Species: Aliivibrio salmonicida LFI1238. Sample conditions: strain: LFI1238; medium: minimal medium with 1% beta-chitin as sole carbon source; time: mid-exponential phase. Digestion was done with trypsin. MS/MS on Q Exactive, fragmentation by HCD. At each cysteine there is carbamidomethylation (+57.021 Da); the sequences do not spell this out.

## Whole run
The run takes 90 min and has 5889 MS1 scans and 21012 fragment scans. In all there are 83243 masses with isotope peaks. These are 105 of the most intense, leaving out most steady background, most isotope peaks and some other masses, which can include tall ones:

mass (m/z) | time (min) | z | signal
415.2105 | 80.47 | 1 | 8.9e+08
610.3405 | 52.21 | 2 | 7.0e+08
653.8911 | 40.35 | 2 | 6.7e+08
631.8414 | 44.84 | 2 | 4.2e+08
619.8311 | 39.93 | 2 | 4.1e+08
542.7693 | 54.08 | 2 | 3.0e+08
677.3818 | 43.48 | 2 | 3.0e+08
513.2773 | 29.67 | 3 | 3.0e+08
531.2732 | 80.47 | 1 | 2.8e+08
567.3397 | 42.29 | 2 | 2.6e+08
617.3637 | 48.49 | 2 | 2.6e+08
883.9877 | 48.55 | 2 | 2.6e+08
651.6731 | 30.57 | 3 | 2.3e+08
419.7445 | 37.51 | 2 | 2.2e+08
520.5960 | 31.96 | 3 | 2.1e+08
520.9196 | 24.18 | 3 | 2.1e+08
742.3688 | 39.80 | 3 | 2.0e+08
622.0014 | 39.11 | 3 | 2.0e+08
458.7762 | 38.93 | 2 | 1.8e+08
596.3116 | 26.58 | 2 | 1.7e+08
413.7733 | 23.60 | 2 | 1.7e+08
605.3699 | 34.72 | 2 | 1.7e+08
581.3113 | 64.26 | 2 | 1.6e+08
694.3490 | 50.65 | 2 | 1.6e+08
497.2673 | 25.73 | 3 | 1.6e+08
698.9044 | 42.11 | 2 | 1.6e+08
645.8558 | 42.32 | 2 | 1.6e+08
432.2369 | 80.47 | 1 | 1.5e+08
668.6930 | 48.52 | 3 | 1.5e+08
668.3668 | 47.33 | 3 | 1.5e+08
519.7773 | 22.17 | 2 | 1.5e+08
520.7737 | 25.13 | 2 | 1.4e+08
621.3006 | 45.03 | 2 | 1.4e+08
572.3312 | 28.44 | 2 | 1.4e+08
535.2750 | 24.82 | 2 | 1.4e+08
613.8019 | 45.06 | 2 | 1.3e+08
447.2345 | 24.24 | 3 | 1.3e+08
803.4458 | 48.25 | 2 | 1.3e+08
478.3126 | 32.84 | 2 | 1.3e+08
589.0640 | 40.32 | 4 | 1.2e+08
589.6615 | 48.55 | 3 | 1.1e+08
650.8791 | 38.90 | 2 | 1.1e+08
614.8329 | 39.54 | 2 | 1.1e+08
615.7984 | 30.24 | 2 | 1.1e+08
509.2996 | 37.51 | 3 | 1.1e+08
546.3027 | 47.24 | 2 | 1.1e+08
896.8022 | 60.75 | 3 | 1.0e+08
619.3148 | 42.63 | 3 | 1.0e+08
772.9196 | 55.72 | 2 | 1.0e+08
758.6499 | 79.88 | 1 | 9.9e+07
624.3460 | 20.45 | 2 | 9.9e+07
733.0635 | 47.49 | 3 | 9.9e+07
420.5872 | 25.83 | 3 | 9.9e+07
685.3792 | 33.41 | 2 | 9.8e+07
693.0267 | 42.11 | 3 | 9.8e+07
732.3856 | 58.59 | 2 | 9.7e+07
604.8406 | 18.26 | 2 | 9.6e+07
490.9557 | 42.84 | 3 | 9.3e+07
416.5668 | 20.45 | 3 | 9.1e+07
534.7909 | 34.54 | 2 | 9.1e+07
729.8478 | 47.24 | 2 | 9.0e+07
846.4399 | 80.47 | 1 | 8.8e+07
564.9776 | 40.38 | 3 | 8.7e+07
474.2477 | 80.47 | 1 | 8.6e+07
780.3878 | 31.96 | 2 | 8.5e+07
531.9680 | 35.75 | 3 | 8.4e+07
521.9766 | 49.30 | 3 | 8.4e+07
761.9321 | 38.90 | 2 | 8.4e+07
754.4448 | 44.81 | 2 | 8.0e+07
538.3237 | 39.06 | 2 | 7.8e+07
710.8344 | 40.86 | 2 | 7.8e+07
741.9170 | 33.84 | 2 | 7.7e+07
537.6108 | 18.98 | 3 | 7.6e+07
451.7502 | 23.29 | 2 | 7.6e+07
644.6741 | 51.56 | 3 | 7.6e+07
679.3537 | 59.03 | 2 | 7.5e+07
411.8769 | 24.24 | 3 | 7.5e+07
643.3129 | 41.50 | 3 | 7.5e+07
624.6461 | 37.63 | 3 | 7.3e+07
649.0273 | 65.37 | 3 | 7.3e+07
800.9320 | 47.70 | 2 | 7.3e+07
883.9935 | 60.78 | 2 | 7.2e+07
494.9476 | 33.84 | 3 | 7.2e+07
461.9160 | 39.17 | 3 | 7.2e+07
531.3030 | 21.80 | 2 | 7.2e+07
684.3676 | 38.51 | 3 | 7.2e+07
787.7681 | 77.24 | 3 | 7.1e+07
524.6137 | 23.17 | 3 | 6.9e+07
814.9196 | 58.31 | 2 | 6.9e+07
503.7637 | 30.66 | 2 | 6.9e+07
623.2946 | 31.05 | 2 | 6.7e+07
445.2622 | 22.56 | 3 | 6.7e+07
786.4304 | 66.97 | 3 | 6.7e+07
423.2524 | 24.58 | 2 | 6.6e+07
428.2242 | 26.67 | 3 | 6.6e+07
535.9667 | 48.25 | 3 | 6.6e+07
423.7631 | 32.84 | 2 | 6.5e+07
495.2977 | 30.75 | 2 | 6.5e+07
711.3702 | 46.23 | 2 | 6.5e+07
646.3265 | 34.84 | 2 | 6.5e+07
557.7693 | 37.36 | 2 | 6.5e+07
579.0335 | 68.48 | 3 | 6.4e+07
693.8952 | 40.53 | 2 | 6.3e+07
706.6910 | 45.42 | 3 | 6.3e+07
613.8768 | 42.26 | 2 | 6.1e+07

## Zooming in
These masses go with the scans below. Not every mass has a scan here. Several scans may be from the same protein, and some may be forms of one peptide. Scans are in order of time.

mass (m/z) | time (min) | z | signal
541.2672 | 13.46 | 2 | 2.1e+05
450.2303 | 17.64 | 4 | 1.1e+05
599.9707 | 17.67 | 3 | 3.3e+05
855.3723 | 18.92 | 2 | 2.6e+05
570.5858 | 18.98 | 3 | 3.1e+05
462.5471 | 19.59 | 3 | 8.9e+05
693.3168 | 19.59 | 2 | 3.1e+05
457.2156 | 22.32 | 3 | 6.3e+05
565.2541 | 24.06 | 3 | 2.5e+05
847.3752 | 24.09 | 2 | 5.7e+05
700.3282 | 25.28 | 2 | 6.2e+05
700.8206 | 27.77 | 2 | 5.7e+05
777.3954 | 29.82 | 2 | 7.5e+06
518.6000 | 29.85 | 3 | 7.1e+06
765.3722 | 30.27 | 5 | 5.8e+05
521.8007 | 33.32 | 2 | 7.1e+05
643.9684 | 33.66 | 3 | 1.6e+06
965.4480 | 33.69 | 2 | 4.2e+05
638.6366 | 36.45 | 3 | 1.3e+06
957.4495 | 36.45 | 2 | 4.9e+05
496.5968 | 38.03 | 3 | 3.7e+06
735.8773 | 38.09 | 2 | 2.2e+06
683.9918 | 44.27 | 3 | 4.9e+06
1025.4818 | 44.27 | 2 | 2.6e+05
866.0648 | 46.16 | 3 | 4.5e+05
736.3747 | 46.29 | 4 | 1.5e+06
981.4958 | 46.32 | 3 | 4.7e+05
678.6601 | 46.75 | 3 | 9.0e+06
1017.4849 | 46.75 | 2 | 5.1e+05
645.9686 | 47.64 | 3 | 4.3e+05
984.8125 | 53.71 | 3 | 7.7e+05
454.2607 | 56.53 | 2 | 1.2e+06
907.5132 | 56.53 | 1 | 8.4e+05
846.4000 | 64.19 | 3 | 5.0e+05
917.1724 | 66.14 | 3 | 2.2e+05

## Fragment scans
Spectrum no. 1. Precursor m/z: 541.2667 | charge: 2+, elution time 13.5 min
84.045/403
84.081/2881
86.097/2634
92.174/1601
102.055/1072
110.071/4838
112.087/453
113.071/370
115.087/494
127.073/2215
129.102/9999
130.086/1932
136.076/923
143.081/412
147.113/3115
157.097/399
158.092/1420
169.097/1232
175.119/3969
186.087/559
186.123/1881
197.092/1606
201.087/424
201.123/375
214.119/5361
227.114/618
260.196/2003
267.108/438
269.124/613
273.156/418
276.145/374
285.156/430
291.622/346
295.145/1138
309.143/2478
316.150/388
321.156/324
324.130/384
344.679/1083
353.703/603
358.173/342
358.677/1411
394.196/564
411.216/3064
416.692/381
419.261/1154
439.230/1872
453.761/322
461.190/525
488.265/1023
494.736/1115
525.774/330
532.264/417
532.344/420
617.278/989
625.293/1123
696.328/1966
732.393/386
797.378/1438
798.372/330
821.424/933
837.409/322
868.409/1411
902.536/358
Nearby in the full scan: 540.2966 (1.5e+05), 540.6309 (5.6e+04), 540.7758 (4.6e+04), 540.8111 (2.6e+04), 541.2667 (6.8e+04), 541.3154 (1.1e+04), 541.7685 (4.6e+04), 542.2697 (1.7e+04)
Proposed peptide: VNATAADTYR (0.99)
Ion assignments:
Imm-R-17: 112.087
Imm-Y: 136.076
y1-17: 158.092
y1: 175.119
a2: 186.123
b2-17: 197.092
b2: 214.119
b3: 285.156
y2-17: 321.156
internal-NATA: 358.173
y3: 439.230
p-18^2: 532.264
y5: 625.293
y6: 696.328
y7: 797.378
y8: 868.409
Probably mixed in: GVHEGHVAAEVISGKK/3 at m/z 539.96, with y1 147.113, b2 157.097, y4 419.261, y5 532.344, b6 617.278, y9 902.536

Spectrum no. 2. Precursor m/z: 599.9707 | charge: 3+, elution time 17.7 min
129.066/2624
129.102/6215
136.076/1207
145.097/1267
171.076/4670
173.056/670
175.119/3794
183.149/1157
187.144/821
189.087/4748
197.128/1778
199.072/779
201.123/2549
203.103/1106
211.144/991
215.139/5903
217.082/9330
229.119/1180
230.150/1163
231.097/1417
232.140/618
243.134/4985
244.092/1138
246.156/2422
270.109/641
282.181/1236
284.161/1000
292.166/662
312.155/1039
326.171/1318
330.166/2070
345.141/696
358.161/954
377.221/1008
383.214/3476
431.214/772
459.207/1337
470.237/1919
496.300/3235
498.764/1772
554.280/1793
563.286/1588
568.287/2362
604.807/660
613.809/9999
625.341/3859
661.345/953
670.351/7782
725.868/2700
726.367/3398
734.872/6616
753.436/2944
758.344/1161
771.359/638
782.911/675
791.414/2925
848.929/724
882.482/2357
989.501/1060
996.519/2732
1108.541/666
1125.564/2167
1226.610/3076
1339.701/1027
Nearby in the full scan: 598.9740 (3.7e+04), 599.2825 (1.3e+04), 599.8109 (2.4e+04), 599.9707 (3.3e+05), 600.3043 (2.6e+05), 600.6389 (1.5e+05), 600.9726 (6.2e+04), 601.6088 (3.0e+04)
Proposed peptide: TDIEITENEKELHAR (0.99)
Ion assignments:
y1: 175.119
internal-IT-28: 187.144
a2: 189.087
internal-IT-18: 197.128
b2-18: 199.072
internal-DI-28: 201.123
internal-TE-28: 203.103
internal-IT: 215.139
b2: 217.082
internal-DI: 229.119
internal-TE: 231.097
internal-IE: 243.134
internal-EN: 244.092
y2: 246.156
b3-18: 312.155
b3: 330.166
internal-TEN: 345.141
internal-DIE: 358.161
y6^2: 377.221
y3: 383.214
a4: 431.214
b4: 459.207
y4: 496.300
y8^2: 498.764
b5-18: 554.280
y9^2: 563.286
y10-18^2: 604.807
y10^2: 613.809
y5: 625.341
y11-18^2: 661.345
y11^2: 670.351
y12-18^2: 725.868
y12-18^2 iso1: 726.367
y12^2: 734.872
y6: 753.436
y13^2: 791.414
y14^2: 848.929
y7: 882.482
y8: 996.519
y9-17: 1108.541
y9: 1125.564
y10: 1226.610
y11: 1339.701

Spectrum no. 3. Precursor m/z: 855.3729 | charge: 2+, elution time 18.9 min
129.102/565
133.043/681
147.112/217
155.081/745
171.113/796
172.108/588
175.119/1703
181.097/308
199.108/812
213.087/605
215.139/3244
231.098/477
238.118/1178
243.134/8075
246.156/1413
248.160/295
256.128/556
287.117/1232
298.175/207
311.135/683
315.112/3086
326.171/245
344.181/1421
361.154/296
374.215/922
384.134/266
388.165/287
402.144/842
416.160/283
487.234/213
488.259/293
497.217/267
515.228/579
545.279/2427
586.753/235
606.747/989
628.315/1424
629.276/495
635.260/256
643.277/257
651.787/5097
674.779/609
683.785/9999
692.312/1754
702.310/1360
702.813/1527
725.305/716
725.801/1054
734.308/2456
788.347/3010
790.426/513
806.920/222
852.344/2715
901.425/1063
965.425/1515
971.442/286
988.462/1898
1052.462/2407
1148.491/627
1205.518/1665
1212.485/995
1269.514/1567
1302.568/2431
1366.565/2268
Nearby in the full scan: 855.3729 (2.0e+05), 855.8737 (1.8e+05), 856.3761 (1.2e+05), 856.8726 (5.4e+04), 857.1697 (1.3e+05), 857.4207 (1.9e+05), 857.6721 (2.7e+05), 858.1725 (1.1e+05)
Proposed peptide: IETPGCSLCM(+15.99)GNQAR (0.99)
Ion assignments:
Imm-C(cam): 133.043
internal-PG: 155.081
internal-TP-28: 171.113
y1: 175.119
internal-TP-18: 181.097
internal-TP: 199.108
internal-ET-18: 213.087
a2: 215.139
internal-ET: 231.098
internal-TPG-18: 238.118
b2: 243.134
y2: 246.156
internal-TPG: 256.128
internal-PGC: 315.112
b3-18: 326.171
b3: 344.181
internal-CSL: 361.154
y3: 374.215
internal-PGCS: 402.144
internal-TPGC: 416.160
y4: 488.259
internal-PGCSL: 515.228
y5: 545.279
y10^2: 606.747
y6-64: 628.315
y11^2: 635.260
y12-64^2: 651.787
y12-18^2: 674.779
y12^2: 683.785
y6: 692.312
y13-64^2: 702.310
y13-64^2 iso1: 702.813
y13-18^2: 725.305
y13-17^2: 725.801
y13^2: 734.308
y7-64: 788.347
y7: 852.344
y8-64: 901.425
y8: 965.425
y9-64: 988.462
y9: 1052.462
y10-64: 1148.491
y11-64: 1205.518
y10: 1212.485
y11: 1269.514
y12-64: 1302.568
y12: 1366.565

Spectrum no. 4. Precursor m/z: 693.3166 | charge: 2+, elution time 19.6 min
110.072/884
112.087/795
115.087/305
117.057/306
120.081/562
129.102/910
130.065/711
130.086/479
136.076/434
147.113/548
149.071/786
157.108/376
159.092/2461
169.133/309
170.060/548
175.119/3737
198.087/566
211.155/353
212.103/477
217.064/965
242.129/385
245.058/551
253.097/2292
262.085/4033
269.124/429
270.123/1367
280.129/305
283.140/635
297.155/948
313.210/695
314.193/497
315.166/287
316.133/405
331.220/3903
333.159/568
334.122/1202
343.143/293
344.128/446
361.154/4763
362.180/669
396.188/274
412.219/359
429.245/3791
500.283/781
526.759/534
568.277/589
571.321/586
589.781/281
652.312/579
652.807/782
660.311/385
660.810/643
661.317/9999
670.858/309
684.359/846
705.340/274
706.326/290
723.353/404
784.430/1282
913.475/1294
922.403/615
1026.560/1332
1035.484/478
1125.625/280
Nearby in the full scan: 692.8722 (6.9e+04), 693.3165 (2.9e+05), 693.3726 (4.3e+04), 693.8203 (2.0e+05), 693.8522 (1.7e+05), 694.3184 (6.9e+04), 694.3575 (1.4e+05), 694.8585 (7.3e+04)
Proposed peptide: WM(+15.99)ISEGYGDRR (0.90)
Ion assignments:
Imm-R-17: 112.087
Imm-Y: 136.076
y1-18: 157.108
Imm-W: 159.092
y1: 175.119
b2-64: 270.123
y2-18: 313.210
y2-17: 314.193
y2: 331.220
b2: 334.122
y6^2: 362.180
y9^2: 526.759
p-64^2: 661.317
y6-18: 705.340
y6-17: 706.326
y6: 723.353
y8-17: 922.403
y9-17: 1035.484
Probably mixed in: M(+15.99)NVIEGGVAAPNAK/2 at m/z 693.86, with y1 147.113, b2 262.085, b3 361.154, y4 429.245, y5 500.283, y6 571.321, y9 784.430, y10 913.475, y11 1026.560, y12 1125.625

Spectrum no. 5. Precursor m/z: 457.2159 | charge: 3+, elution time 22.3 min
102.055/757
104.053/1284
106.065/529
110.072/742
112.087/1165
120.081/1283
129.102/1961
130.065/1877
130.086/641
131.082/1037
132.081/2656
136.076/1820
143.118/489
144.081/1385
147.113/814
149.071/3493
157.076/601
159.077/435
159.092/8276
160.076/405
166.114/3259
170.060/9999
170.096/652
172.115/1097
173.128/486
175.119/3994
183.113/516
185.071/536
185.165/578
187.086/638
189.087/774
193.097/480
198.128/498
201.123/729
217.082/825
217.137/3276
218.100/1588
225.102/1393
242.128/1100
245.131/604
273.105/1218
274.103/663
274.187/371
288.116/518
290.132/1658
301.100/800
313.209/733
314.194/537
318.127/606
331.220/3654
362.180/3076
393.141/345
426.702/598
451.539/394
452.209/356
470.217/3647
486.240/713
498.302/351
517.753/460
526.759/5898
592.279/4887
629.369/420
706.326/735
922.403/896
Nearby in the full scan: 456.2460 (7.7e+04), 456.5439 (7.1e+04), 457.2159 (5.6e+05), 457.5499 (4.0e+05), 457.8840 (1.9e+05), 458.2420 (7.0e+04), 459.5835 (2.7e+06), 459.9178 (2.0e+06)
Relative to scan 4, the neutral mass is about 15.99 Da lighter. Recurring here: that scan's y1, y2, y6^2 and y9^2. Shifted by that mass: scan 4's b2 to 318.127.
Proposed peptide: WMISEGYGDRR (0.99)
Ion assignments:
Imm-E: 102.055
Imm-M: 104.053
Imm-R-17: 112.087
Imm-Y: 136.076
Imm-W: 159.092
y2^2: 166.114
internal-IS-28: 173.128
y1: 175.119
internal-IS-18: 183.113
internal-SE-28: 189.087
internal-IS: 201.123
internal-SE: 217.082
internal-MI-28: 217.137
internal-MI: 245.131
internal-SEG: 274.103
a2: 290.132
y2-18: 313.209
y2-17: 314.194
b2: 318.127
y2: 331.220
y6^2: 362.180
internal-GYGD: 393.141
y7^2: 426.702
p-17^3: 451.539
y8^2: 470.217
y4-17: 486.240
y9-18^2: 517.753
y9^2: 526.759
y10^2: 592.279
y6-17: 706.326
y8-17: 922.403

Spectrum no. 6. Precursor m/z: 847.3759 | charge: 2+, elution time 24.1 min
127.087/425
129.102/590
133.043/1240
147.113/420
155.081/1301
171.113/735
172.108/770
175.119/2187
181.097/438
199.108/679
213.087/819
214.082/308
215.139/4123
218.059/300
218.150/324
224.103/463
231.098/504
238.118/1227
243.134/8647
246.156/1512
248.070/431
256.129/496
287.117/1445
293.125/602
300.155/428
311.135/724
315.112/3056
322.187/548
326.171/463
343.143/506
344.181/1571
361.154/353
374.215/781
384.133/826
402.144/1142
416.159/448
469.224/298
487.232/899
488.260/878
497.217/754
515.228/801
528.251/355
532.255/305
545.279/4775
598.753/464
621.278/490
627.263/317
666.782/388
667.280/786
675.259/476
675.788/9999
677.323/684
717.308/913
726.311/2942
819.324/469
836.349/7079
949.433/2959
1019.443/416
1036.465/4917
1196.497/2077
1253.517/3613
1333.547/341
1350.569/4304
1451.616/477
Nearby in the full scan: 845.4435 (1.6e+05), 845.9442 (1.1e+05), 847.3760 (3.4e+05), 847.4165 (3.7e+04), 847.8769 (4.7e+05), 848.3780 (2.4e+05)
Compared with scan 3, this peptide measures about 15.99 Da lighter. Recurring here: that scan's b2, b3, y1, y2, y3, y4 and y5. Shifted by that mass, divided by the ion's charge: that scan's y7 to 836.349, y8 to 949.433, y9 to 1036.465, y10 to 1196.497, y10^2 to 598.753.
Proposed peptide: IETPGCSLCMGNQAR (0.99)
Ion assignments:
internal-PG-28: 127.087
Imm-C(cam): 133.043
internal-PG: 155.081
internal-TP-28: 171.113
y1: 175.119
internal-TP-18: 181.097
internal-TP: 199.108
internal-ET-18: 213.087
a2: 215.139
internal-GC: 218.059
internal-ET: 231.098
internal-TPG-18: 238.118
b2: 243.134
y2: 246.156
internal-CS: 248.070
internal-TPG: 256.129
internal-PGC: 315.112
b3-18: 326.171
internal-CSL-18: 343.143
b3: 344.181
internal-CSL: 361.154
y3: 374.215
internal-PGCS: 402.144
internal-TPGC: 416.159
y4: 488.260
internal-PGCSL: 515.228
y5-17: 528.251
y5: 545.279
y10^2: 598.753
y11^2: 627.263
y12-18^2: 666.782
y12-17^2: 667.280
internal-PGCSLC: 675.259
y12^2: 675.788
y13-18^2: 717.308
y13^2: 726.311
y7-17: 819.324
y7: 836.349
y8: 949.433
y9-17: 1019.443
y9: 1036.465
y10: 1196.497
y11: 1253.517
y12-17: 1333.547
y12: 1350.569
y13: 1451.616

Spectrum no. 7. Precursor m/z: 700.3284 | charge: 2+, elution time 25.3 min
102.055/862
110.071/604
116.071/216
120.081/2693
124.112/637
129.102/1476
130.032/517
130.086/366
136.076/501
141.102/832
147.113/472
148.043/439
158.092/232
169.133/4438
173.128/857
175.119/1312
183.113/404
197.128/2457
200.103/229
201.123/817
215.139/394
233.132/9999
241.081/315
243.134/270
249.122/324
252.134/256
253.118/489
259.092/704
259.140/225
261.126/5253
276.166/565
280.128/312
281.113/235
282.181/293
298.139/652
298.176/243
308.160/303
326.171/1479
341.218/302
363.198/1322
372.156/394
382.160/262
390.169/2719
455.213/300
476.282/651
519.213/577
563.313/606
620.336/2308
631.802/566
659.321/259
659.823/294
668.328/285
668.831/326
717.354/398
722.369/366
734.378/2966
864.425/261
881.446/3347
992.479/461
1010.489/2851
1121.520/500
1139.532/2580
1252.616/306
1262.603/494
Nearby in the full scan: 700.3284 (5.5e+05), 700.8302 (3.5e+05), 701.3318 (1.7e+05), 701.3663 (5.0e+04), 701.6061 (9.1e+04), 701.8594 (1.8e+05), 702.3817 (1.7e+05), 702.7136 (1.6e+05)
Proposed peptide: M(+15.99)LEEFNGSLSTR (0.99)
Ion assignments:
Imm-E: 102.055
Imm-F: 120.081
y1-17: 158.092
internal-SL-28: 173.128
y1: 175.119
internal-SL-18: 183.113
b2-64: 197.128
internal-SL: 201.123
internal-LE-28: 215.139
a2: 233.132
internal-EE-18: 241.081
internal-LE: 243.134
internal-EE: 259.092
y2-17: 259.140
b2: 261.126
y2: 276.166
b3-64: 326.171
y3: 363.198
b3-18: 372.156
b3: 390.169
b4-64: 455.213
y4: 476.282
b4: 519.213
y5: 563.313
y6: 620.336
p-64^2: 668.328
p-64^2 iso1: 668.831
y7-17: 717.354
y7: 734.378
y8-17: 864.425
y8: 881.446
y9-18: 992.479
y9: 1010.489
y10-18: 1121.520
y10: 1139.532
y11: 1252.616

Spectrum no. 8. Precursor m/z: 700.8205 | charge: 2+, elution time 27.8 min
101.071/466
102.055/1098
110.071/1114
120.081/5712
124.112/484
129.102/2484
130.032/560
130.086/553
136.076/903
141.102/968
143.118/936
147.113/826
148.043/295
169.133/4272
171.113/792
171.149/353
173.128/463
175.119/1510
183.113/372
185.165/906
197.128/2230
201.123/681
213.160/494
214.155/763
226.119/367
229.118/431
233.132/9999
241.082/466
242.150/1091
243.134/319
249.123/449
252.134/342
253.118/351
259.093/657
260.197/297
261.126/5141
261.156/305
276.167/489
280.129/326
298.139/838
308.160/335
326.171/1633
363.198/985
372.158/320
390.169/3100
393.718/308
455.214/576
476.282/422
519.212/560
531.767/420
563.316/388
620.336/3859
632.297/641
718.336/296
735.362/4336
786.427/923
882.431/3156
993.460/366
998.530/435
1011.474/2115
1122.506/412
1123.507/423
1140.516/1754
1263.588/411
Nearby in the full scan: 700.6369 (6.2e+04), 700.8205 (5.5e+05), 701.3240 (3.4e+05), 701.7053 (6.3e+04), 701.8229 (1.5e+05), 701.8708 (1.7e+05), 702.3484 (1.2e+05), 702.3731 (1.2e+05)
Relative to scan 7, the neutral mass is about 0.98 Da heavier. Recurring here: that scan's b3, b4, y1, y2, y3, y4, y5 and y6. Shifted by that mass: scan 7's y7 to 735.362, y8 to 882.431, y9 to 1011.474, y10 to 1140.516.
Proposed peptide: M(+15.99)LEEFN(+0.98)GSLSTR (0.99)
Ion assignments:
Imm-E: 102.055
Imm-F: 120.081
internal-SL-28: 173.128
y1: 175.119
internal-SL-18: 183.113
b2-64: 197.128
internal-SL: 201.123
a2: 233.132
internal-EE-18: 241.082
internal-LE: 243.134
internal-EE: 259.093
b2: 261.126
y2: 276.167
b3-64: 326.171
y3: 363.198
b3-18: 372.158
b3: 390.169
b4-64: 455.214
y4: 476.282
b4: 519.212
y5: 563.316
y6: 620.336
y7-17: 718.336
y7: 735.362
y8: 882.431
y9-18: 993.460
y9: 1011.474
y10-18: 1122.506
y10-18 iso1: 1123.507
y10: 1140.516

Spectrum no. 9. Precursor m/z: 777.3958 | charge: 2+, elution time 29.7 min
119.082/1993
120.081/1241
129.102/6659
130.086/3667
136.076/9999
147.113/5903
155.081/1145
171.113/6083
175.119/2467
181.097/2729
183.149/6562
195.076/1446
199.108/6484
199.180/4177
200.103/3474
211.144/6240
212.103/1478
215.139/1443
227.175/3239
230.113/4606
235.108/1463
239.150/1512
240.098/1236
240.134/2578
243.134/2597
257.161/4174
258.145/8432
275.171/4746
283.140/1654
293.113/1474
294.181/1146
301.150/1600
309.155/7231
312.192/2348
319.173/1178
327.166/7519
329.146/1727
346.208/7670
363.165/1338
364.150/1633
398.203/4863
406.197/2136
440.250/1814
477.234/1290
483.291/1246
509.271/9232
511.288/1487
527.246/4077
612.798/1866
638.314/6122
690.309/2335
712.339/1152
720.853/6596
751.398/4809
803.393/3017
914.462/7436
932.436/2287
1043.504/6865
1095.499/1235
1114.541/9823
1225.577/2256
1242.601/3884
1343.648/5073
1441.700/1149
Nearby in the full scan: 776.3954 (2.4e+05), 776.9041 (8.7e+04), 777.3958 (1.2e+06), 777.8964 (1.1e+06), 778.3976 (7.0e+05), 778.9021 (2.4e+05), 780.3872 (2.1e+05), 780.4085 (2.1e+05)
Proposed peptide: IPTQAEYLEYAQK (0.99)
Ion assignments:
y1-18: 129.102
y1-17: 130.086
Imm-Y: 136.076
y1: 147.113
internal-PT-28: 171.113
internal-PT-18: 181.097
a2: 183.149
internal-PT: 199.108
internal-QA: 200.103
b2: 211.144
internal-TQ-18: 212.103
internal-LE-28: 215.139
internal-TQ: 230.113
internal-YA: 235.108
internal-LE: 243.134
y2-18: 257.161
y2-17: 258.145
y2: 275.171
internal-TQA-18: 283.140
internal-EY: 293.113
b3-18: 294.181
internal-TQA: 301.150
internal-PTQ-18: 309.155
b3: 312.192
internal-PTQ: 327.166
internal-QAE: 329.146
y3: 346.208
internal-YAQ: 363.165
internal-AEY: 364.150
internal-PTQA: 398.203
internal-EYL: 406.197
b4: 440.250
internal-AEYL: 477.234
a5: 483.291
y4: 509.271
b5: 511.288
internal-PTQAE: 527.246
y10-18^2: 612.798
y5: 638.314
internal-PTQAEY: 690.309
y12-17^2: 712.339
y12^2: 720.853
y6: 751.398
b7: 803.393
y7: 914.462
y8: 1043.504
y9: 1114.541
y10-17: 1225.577
y10: 1242.601
y11: 1343.648

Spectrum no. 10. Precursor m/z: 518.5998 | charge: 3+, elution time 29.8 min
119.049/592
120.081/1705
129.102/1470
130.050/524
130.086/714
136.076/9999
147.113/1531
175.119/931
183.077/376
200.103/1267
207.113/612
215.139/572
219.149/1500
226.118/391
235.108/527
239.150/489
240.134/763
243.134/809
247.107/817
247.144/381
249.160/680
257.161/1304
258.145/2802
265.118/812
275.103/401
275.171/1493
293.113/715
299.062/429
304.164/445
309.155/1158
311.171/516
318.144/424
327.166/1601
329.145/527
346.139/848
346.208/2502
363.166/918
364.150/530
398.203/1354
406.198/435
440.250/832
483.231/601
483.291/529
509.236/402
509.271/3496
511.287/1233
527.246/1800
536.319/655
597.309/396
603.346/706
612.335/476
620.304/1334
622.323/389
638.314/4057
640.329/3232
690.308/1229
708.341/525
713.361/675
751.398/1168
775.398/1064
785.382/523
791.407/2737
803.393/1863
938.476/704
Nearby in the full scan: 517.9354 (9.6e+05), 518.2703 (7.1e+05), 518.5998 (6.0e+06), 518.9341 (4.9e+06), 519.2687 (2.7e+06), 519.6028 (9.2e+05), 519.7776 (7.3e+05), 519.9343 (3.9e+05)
Same neutral mass as scan 9, at another charge and at about the same time. The peaks in common include that scan's b5, b7, y1, y2, y3, y4, y5 and y6.
Proposed peptide: IPTQAEYLEYAQK (0.99)
Ion assignments:
y1-18: 129.102
y1-17: 130.086
Imm-Y: 136.076
y1: 147.113
internal-QA: 200.103
internal-YA-28: 207.113
internal-LE-28: 215.139
internal-YA: 235.108
internal-LE: 243.134
y2-18: 257.161
y2-17: 258.145
internal-EY-28: 265.118
internal-EY-18: 275.103
y2: 275.171
internal-EY: 293.113
internal-PTQ-18: 309.155
internal-PTQ: 327.166
internal-QAE: 329.145
internal-AEY-18: 346.139
y3: 346.208
internal-YAQ: 363.166
internal-AEY: 364.150
internal-PTQA: 398.203
internal-EYL: 406.198
b4: 440.250
a5: 483.291
y4: 509.271
b5: 511.287
internal-PTQAE: 527.246
a6: 612.335
y5-18: 620.304
b6-18: 622.323
y5: 638.314
b6: 640.329
internal-PTQAEY: 690.308
y6: 751.398
a7: 775.398
b7-18: 785.382
b7: 803.393

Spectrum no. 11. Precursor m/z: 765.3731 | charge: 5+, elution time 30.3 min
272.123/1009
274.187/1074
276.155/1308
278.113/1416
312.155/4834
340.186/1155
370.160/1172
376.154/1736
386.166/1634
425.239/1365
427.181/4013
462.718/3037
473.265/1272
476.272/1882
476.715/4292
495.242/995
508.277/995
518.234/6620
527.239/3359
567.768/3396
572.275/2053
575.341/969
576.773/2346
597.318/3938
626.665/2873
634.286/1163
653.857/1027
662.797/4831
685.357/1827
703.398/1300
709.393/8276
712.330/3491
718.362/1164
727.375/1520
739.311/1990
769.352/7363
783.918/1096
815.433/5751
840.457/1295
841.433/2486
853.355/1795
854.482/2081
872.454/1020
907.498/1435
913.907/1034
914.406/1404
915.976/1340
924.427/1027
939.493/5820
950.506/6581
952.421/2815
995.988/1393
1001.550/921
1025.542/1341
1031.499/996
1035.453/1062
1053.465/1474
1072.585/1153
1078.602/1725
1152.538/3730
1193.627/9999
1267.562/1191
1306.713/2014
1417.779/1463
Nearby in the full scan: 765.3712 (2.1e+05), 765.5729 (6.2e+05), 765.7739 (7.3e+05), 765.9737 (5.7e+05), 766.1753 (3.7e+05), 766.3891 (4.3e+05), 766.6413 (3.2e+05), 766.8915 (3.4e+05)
Proposed peptide: unknown

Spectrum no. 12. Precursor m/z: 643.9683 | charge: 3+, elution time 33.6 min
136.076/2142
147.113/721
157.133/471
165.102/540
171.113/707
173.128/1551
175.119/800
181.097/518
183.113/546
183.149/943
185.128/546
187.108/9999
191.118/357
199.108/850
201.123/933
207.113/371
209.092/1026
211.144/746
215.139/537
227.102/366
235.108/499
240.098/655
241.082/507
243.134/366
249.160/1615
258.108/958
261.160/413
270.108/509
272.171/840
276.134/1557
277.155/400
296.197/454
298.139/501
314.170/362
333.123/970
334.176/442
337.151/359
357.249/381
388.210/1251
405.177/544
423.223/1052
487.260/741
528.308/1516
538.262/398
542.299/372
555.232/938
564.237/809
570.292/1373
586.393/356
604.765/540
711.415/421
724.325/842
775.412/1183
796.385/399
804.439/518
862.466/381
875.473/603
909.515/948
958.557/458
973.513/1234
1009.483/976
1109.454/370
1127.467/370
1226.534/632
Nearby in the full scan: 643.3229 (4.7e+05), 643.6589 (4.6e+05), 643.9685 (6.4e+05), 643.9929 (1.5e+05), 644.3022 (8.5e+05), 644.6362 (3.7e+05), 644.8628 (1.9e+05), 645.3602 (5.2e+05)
Proposed peptide: M(+15.99)GQYTDKADTVIFQEPA (0.90)
Ion assignments:
Imm-Y: 136.076
y2: 187.108
y3-18: 298.139
b3: 333.123
internal-FQE: 405.177
b10-18^2: 555.232
b10^2: 564.237
b11-18^2: 604.765
b10-18: 1109.454
b10: 1127.467
b11: 1226.534

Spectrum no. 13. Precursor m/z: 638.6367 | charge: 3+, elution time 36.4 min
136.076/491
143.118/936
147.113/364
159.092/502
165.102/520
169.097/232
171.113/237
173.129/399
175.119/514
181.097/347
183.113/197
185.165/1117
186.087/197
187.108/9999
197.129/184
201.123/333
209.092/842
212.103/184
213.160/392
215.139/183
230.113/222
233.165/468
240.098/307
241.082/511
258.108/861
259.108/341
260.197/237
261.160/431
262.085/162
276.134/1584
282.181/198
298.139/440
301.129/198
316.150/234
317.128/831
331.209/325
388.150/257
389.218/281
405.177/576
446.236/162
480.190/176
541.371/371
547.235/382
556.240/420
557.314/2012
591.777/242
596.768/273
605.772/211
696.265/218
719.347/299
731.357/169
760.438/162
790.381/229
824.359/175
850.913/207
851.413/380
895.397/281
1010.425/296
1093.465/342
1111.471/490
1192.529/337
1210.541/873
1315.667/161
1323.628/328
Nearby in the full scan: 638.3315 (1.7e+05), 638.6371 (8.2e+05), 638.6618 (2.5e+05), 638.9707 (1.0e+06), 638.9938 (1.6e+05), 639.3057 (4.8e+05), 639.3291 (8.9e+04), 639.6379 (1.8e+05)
Relative to scan 12, this peptide measures about 15.99 Da lighter. Shared peaks include that scan's y2. Moved by the same mass, divided by the ion's charge: scan 12's b3 to 317.128, b10 to 1111.471, b10^2 to 556.240, b11 to 1210.541.
Proposed peptide: MGQYTDKADTVIFQEPA (0.99)
Ion assignments:
Imm-Y: 136.076
y2-18: 169.097
internal-TV-28: 173.129
internal-TV-18: 183.113
internal-VI-28: 185.165
internal-GQ: 186.087
y2: 187.108
internal-TV: 201.123
internal-VI: 213.160
internal-QE-28: 230.113
internal-IF-28: 233.165
internal-QE-18: 240.098
internal-QE: 258.108
internal-IF: 261.160
internal-FQ: 276.134
y3-18: 298.139
y3: 316.150
b3: 317.128
internal-IFQ: 389.218
internal-FQE: 405.177
b4: 480.190
b10-18^2: 547.235
b10^2: 556.240
b11-18^2: 596.768
b11^2: 605.772
b6: 696.265
y14-18^2: 790.381
b7: 824.359
b8: 895.397
b9: 1010.425
b10-18: 1093.465
b10: 1111.471
b11-18: 1192.529
b11: 1210.541
b12: 1323.628

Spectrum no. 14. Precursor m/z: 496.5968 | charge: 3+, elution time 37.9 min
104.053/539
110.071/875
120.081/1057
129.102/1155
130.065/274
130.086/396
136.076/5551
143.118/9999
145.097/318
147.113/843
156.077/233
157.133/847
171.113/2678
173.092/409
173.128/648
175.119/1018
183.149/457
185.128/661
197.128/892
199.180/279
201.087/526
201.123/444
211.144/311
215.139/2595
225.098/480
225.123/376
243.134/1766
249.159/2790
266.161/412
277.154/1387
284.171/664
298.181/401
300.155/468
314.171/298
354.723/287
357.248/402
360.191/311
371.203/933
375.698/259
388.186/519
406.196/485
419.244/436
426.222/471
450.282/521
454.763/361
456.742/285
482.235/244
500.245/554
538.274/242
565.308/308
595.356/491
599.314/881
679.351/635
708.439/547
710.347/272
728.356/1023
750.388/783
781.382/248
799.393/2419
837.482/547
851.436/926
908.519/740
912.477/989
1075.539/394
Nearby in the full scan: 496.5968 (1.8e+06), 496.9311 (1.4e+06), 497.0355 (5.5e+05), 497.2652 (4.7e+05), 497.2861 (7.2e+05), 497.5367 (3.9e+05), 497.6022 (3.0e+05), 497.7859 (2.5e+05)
Proposed peptide: GLELYLAEVESHK (0.99)
Ion assignments:
Imm-H: 110.071
y1-18: 129.102
y1-17: 130.086
Imm-Y: 136.076
a2: 143.118
y1: 147.113
internal-LA-28: 157.133
b2: 171.113
internal-AE-28: 173.092
internal-LA: 185.128
internal-AE: 201.087
internal-LE-28: 215.139
internal-SH: 225.098
internal-LE-18: 225.123
internal-LE: 243.134
internal-LY-28: 249.159
y2-18: 266.161
internal-LY: 277.154
y2: 284.171
b3: 300.155
internal-LAE: 314.171
y3: 371.203
internal-ELY-18: 388.186
internal-ELY: 406.196
y8^2: 456.742
y4-18: 482.235
y4: 500.245
y9^2: 538.274
y5: 599.314
y6-18: 710.347
y6: 728.356
y7-18: 781.382
y7: 799.393
y8: 912.477
y9: 1075.539

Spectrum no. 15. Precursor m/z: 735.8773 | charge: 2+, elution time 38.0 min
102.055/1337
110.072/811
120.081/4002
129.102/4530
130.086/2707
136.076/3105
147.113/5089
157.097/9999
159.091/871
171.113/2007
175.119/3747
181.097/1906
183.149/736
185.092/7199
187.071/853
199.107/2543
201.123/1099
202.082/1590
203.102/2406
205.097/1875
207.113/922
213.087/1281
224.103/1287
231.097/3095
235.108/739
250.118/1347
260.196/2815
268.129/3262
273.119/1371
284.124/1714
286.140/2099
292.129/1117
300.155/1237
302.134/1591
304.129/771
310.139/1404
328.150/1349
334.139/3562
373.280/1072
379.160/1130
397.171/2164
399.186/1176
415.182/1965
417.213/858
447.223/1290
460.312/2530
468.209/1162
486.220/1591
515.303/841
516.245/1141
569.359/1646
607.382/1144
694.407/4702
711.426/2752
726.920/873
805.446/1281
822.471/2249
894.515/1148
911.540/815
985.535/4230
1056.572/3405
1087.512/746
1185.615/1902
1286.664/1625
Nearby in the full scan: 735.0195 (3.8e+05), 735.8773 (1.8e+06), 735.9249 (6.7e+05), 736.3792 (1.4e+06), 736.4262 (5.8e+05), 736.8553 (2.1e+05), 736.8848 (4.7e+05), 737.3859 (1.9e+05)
Proposed peptide: SPTEAYQSFSLLK (0.99)
Ion assignments:
Imm-E: 102.055
Imm-F: 120.081
y1-18: 129.102
y1-17: 130.086
Imm-Y: 136.076
y1: 147.113
a2: 157.097
internal-PT-28: 171.113
internal-PT-18: 181.097
b2: 185.092
internal-PT: 199.107
internal-SL: 201.123
internal-TE-28: 203.102
internal-AY-28: 207.113
internal-TE-18: 213.087
internal-TE: 231.097
internal-AY: 235.108
y2: 260.196
b3-18: 268.129
internal-TEA-18: 284.124
b3: 286.140
internal-YQ: 292.129
internal-TEA: 302.134
internal-PTE-18: 310.139
internal-PTE: 328.150
y3: 373.280
internal-YQS: 379.160
b4-18: 397.171
internal-PTEA: 399.186
b4: 415.182
y4: 460.312
b5-18: 468.209
b5: 486.220
y5: 607.382
y6: 694.407
y7-17: 805.446
y7: 822.471
y8: 985.535
y9: 1056.572
y10: 1185.615
y11: 1286.664

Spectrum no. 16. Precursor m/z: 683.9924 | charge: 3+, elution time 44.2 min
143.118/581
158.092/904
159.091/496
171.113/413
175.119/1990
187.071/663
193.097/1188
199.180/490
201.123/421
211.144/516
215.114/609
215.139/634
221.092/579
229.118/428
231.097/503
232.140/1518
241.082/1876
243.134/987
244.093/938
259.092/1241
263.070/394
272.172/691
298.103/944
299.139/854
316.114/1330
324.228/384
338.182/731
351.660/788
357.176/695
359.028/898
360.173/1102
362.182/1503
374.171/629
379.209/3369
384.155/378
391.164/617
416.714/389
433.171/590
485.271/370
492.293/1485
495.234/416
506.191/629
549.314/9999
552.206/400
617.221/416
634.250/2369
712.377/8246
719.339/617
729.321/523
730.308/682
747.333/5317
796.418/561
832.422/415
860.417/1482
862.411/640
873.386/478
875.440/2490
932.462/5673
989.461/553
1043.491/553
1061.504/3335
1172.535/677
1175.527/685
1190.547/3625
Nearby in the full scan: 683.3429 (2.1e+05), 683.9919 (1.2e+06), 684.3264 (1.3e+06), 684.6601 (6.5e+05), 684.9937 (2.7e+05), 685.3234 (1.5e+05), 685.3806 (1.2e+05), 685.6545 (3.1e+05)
Proposed peptide: M(+15.99)DKDQLIEEGYYGIFGR (0.99)
Ion assignments:
internal-GI-28: 143.118
y1-17: 158.092
internal-GI: 171.113
y1: 175.119
internal-EG: 187.071
internal-GY-28: 193.097
y2-17: 215.114
internal-IE-28: 215.139
internal-GY: 221.092
internal-EE-28: 231.097
y2: 232.140
internal-EE-18: 241.082
internal-IE: 243.134
internal-DQ: 244.093
internal-EE: 259.092
b2: 263.070
internal-EEG-18: 298.103
internal-EEG: 316.114
internal-DQL: 357.176
y3-17: 362.182
b6^2: 374.171
y3: 379.209
internal-GYY: 384.155
b3: 391.164
internal-KDQL: 485.271
y4: 492.293
b8^2: 495.234
b4: 506.191
y5: 549.314
b5-17: 617.221
b5: 634.250
y6: 712.377
a6: 719.339
b6-18: 729.321
b6-17: 730.308
b6: 747.333
b7-64: 796.418
a7: 832.422
b7: 860.417
y7: 875.440
y8: 932.462
b8: 989.461
y9-18: 1043.491
y9: 1061.504
y10-18: 1172.535
b10: 1175.527
y10: 1190.547

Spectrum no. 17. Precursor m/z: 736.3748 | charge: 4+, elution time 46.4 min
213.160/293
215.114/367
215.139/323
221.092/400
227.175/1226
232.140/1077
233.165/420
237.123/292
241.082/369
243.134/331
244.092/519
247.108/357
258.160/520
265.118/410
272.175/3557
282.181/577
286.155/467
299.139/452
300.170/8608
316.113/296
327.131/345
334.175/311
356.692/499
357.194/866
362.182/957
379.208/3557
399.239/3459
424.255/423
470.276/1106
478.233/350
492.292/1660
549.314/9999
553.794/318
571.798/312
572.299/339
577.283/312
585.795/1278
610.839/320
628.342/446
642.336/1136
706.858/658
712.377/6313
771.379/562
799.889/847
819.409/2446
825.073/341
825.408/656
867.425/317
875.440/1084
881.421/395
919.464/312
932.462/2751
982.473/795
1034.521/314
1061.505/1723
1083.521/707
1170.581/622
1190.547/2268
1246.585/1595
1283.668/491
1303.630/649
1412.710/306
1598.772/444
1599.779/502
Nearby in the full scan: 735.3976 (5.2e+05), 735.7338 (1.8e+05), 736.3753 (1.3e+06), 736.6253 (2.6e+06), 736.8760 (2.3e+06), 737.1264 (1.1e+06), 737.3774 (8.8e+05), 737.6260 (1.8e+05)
Against scan 16, this peptide measures about 892.51 Da heavier. Recurring here: scan 16's y3, y4, y5, y6, y7, y8, y9 and y10.
Proposed peptide: LWVAPPTKM(+15.99)DKDQLIEEGYYGIFGR (0.99)
Ion assignments:
y2-17: 215.114
internal-IE-28: 215.139
internal-GY: 221.092
y2: 232.140
internal-IE: 243.134
internal-DQ: 244.092
internal-WV-28: 258.160
a2: 272.175
internal-WV: 286.155
internal-YY-28: 299.139
b2: 300.170
internal-EEG: 316.113
internal-YY: 327.131
internal-YGI: 334.175
y6^2: 356.692
internal-WVA: 357.194
y3-17: 362.182
y3: 379.208
b3: 399.239
internal-PPTK: 424.255
b4: 470.276
y4: 492.292
y5: 549.314
y6: 712.377
y21^3: 825.073
y21^3 iso1: 825.408
y7: 875.440
y8: 932.462
b18^2: 1034.521
y9: 1061.505
y10: 1190.547
y11: 1303.630
Probably mixed in: LIYTYPLMMAEK/2 at m/z 736.88, with b2 227.175, y4 478.233, y7 819.409, y8 982.473, y9 1083.521, y10 1246.585

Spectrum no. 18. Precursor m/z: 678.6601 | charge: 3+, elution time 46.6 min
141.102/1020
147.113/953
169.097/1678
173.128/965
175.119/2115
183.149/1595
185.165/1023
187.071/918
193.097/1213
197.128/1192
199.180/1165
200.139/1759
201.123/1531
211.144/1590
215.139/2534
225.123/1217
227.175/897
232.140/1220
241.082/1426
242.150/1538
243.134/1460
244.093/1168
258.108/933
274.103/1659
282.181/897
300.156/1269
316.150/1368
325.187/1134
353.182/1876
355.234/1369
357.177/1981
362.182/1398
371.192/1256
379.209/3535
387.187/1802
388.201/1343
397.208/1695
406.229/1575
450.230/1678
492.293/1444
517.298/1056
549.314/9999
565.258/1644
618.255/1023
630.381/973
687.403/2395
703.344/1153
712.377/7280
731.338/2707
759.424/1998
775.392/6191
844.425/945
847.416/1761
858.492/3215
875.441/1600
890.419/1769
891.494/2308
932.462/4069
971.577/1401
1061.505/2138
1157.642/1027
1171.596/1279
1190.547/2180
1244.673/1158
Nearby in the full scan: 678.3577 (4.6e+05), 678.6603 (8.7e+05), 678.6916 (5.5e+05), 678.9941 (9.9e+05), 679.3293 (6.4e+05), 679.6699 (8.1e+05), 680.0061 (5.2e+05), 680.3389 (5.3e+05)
Compared with scan 16, this peptide measures about 16.00 Da lighter. Shared peaks include that scan's y3, y4, y5, y6, y7, y8, y9 and y10. Moved by the same mass: that scan's b5 to 618.255, b6 to 731.338, b7 to 844.425.
Proposed peptide: MDKDQLIEEGYYGIFGR (0.99)
Ion assignments:
y1: 175.119
y2: 232.140
internal-QLI: 355.234
internal-DQL: 357.177
y3-17: 362.182
y3: 379.209
y4: 492.293
y5: 549.314
b5: 618.255
a6: 703.344
y6: 712.377
b6: 731.338
b7: 844.425
y7: 875.441
y8: 932.462
y9: 1061.505
y10: 1190.547
Probably mixed in: ISDALVELGELAK/2 at m/z 679.38, with y1 147.113, b2 201.123, b3 316.150, b4 387.187, y5 517.298, y6 630.381, y7 759.424, y8 858.492, y9 971.577, y11 1157.642, y12 1244.673

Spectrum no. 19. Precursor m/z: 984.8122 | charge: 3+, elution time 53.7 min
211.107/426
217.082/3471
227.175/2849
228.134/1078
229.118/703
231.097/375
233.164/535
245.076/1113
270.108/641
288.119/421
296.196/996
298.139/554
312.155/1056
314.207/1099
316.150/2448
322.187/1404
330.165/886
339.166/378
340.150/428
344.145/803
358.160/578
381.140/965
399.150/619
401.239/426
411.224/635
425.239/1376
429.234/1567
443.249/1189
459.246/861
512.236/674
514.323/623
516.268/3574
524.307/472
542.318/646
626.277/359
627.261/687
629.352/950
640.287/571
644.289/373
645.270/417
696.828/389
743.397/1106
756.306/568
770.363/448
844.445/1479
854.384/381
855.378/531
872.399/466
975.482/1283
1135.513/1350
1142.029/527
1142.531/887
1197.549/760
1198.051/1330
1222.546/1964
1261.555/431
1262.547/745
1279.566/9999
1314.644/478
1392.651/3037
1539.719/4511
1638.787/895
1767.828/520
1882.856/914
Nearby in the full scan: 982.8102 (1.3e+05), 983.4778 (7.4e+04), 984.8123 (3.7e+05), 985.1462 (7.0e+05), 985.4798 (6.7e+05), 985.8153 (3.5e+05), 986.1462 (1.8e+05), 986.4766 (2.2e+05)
Proposed peptide: LLSEVQGTEIDEVFIGSCMTNIGHFR (0.99)
Ion assignments:
internal-EV-18: 211.107
internal-SE: 217.082
b2: 227.175
internal-VQ: 228.134
internal-EV: 229.118
internal-TE: 231.097
internal-DE: 245.076
internal-GTE-18: 270.108
internal-GTE: 288.119
b3-18: 296.196
internal-SEV-18: 298.139
internal-LSE-18: 312.155
b3: 314.207
internal-SEV: 316.150
y2: 322.187
internal-LSE: 330.165
internal-EID-18: 340.150
internal-DEV: 344.145
internal-EID: 358.160
b4-18: 425.239
internal-LSEV: 429.234
b4: 443.249
y3: 459.246
a5: 514.323
y4: 516.268
b5-18: 524.307
b5: 542.318
y5: 629.352
y11^2: 640.287
y12^2: 696.828
y6: 743.397
y13^2: 770.363
y7: 844.445
y8: 975.482
y9: 1135.513
y20^2: 1142.029
y20^2 iso1: 1142.531
y21-17^2: 1197.549
y21-17^2 iso1: 1198.051
y10: 1222.546
y11-18: 1261.555
y11-17: 1262.547
y11: 1279.566
b12: 1314.644
y12: 1392.651
y13: 1539.719
y14: 1638.787
y15: 1767.828
y16: 1882.856

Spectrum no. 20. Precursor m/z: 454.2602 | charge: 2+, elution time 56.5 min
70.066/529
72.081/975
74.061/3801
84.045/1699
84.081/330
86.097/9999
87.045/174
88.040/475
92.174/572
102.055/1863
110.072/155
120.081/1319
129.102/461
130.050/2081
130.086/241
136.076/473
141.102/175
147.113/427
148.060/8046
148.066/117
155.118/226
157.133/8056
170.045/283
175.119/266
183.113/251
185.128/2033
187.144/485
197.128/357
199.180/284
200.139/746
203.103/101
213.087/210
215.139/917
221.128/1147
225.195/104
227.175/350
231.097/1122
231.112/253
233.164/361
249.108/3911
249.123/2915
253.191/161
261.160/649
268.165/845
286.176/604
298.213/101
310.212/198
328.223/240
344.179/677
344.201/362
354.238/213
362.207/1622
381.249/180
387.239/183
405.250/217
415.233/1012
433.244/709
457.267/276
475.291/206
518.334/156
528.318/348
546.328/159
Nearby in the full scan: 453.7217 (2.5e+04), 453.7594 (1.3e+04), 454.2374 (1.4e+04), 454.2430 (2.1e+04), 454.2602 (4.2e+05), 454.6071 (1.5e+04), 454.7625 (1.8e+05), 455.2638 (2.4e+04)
Proposed peptide: AITFLLTE (0.99)
Ion assignments:
Imm-T: 74.061
Imm-E-18: 84.045
Imm-L/I: 86.097
Imm-E: 102.055
Imm-F: 120.081
y1-18: 130.050
y1: 148.060
a2: 157.133
b2: 185.128
internal-IT-28: 187.144
internal-IT-18: 197.128
internal-LL-28: 199.180
internal-IT: 215.139
internal-TF-28: 221.128
internal-LL: 227.175
y2-18: 231.097
internal-TF-18: 231.112
internal-FL-28: 233.164
y2: 249.108
internal-TF: 249.123
internal-FL: 261.160
b3-18: 268.165
b3: 286.176
internal-LLT-18: 310.212
internal-LLT: 328.223
y3-18: 344.179
internal-ITF: 362.207
a4: 405.250
b4-18: 415.233
b4: 433.244
y4-18: 457.267
internal-ITFL: 475.291
a5: 518.334
b5-18: 528.318
b5: 546.328

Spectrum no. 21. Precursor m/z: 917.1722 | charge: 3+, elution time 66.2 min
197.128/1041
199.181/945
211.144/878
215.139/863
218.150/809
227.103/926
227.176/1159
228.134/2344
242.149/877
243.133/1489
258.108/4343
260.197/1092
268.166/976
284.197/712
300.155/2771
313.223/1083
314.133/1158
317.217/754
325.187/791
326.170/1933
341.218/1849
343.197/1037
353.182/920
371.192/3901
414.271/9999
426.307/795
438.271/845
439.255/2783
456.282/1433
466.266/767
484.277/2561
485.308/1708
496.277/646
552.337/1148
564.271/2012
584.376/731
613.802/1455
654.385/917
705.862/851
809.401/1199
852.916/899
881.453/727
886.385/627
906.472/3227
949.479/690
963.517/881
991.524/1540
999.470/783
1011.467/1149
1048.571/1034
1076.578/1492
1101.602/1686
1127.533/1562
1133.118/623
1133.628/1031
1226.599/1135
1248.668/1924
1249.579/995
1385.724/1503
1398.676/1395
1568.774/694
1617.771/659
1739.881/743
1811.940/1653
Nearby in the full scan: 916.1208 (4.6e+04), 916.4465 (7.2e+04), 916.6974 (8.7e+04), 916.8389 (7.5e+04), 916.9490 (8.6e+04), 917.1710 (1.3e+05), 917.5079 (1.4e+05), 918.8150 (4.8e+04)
Proposed peptide: AGELLLGLGLPESLHFGLMSEVAPGLK at M+1 (0.99)
Ion assignments:
internal-LL-28: 199.181
internal-LP: 211.144
internal-EL-28: 215.139
internal-PE: 227.103
internal-LL: 227.176
internal-GLG: 228.134
internal-EL: 243.133
b3: 258.108
y2: 260.197
internal-GLP: 268.166
internal-LLG: 284.197
internal-GEL: 300.155
internal-PES: 314.133
y3: 317.217
internal-VAPG: 325.187
internal-LGLG: 341.218
a4: 343.197
b4-18: 353.182
b4: 371.192
y4: 414.271
a5: 456.282
b5-18: 466.266
b5: 484.277
y5: 485.308
y6: 584.376
b7: 654.385
y17^2: 906.472
y19^2: 991.524
y21^2: 1076.578
y11: 1101.602
y22^2: 1133.118
y22^2 iso1: 1133.628
y12: 1248.668
y13: 1385.724
y17: 1811.940

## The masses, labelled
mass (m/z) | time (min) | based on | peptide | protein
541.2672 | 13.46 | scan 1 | VNATAADTYR | acnB
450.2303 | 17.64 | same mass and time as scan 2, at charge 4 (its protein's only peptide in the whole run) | TDIEITENEKELHAR | DUF406 family protein (B6ERN6) (rests on one peptide)
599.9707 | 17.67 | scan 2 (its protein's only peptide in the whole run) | TDIEITENEKELHAR | DUF406 family protein (B6ERN6) (rests on one peptide)
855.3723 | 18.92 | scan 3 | IETPGCSLCM(+15.99)GNQAR | acnB
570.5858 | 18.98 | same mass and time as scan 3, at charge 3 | IETPGCSLCM(+15.99)GNQAR | acnB
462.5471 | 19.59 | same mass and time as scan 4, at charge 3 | WM(+15.99)ISEGYGDRR | acnB
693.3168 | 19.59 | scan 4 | WM(+15.99)ISEGYGDRR | acnB
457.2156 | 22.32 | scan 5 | WMISEGYGDRR | acnB
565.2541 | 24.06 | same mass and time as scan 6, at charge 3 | IETPGCSLCMGNQAR | acnB
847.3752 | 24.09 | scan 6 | IETPGCSLCMGNQAR | acnB
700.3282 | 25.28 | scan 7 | M(+15.99)LEEFNGSLSTR | acnB
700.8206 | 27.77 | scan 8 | M(+15.99)LEEFN(+0.98)GSLSTR | acnB
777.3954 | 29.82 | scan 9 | IPTQAEYLEYAQK | acnB
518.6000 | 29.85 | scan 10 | IPTQAEYLEYAQK | acnB
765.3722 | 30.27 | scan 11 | no label | -
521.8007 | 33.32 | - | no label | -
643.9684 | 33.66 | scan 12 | M(+15.99)GQYTDKADTVIFQEPA | acnB
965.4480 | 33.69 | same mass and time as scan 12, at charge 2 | M(+15.99)GQYTDKADTVIFQEPA | acnB
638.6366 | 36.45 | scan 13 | MGQYTDKADTVIFQEPA | acnB
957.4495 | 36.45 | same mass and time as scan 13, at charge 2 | MGQYTDKADTVIFQEPA | acnB
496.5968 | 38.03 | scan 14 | GLELYLAEVESHK | DUF86 domain-containing protein (B6EHF0)
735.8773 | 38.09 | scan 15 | SPTEAYQSFSLLK | DUF86 domain-containing protein (B6EHF0)
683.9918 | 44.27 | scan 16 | M(+15.99)DKDQLIEEGYYGIFGR | acnB
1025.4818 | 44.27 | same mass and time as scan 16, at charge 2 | M(+15.99)DKDQLIEEGYYGIFGR | acnB
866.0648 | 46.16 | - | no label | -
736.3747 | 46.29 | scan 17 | LWVAPPTKM(+15.99)DKDQLIEEGYYGIFGR | acnB
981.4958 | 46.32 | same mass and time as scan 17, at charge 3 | LWVAPPTKM(+15.99)DKDQLIEEGYYGIFGR | acnB
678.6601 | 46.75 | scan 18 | MDKDQLIEEGYYGIFGR | acnB
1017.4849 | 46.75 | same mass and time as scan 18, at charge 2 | MDKDQLIEEGYYGIFGR | acnB
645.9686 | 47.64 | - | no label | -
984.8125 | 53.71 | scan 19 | LLSEVQGTEIDEVFIGSCMTNIGHFR | acnB
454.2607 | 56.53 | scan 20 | AITFLLTE | DUF86 domain-containing protein (B6EHF0)
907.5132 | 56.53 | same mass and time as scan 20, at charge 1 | AITFLLTE | DUF86 domain-containing protein (B6EHF0)
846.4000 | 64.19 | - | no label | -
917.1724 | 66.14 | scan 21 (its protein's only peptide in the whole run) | AGELLLGLGLPESLHFGLMSEVAPGLK at M+1 | Probable ATP-binding protein YbiT (B6ESH6) (rests on one peptide)

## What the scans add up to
- Scans 1, 3, 4, 5, 6, 7, 8, 9, 10, 12, 13, 16, 17, 18 and 19: 9 peptides of Aconitate hydratase B (acnB, B6EL27). These scans cover residues 626-636, 690-715, 720-756, 761-775, 817-839 and 846-862 of its 862 residues.
- Scans 14, 15 and 20: 3 peptides of DUF86 domain-containing protein (VSAL_I3045, B6EHF0). These scans cover residues 4-16, 69-81 and 135-142 of its 142 residues.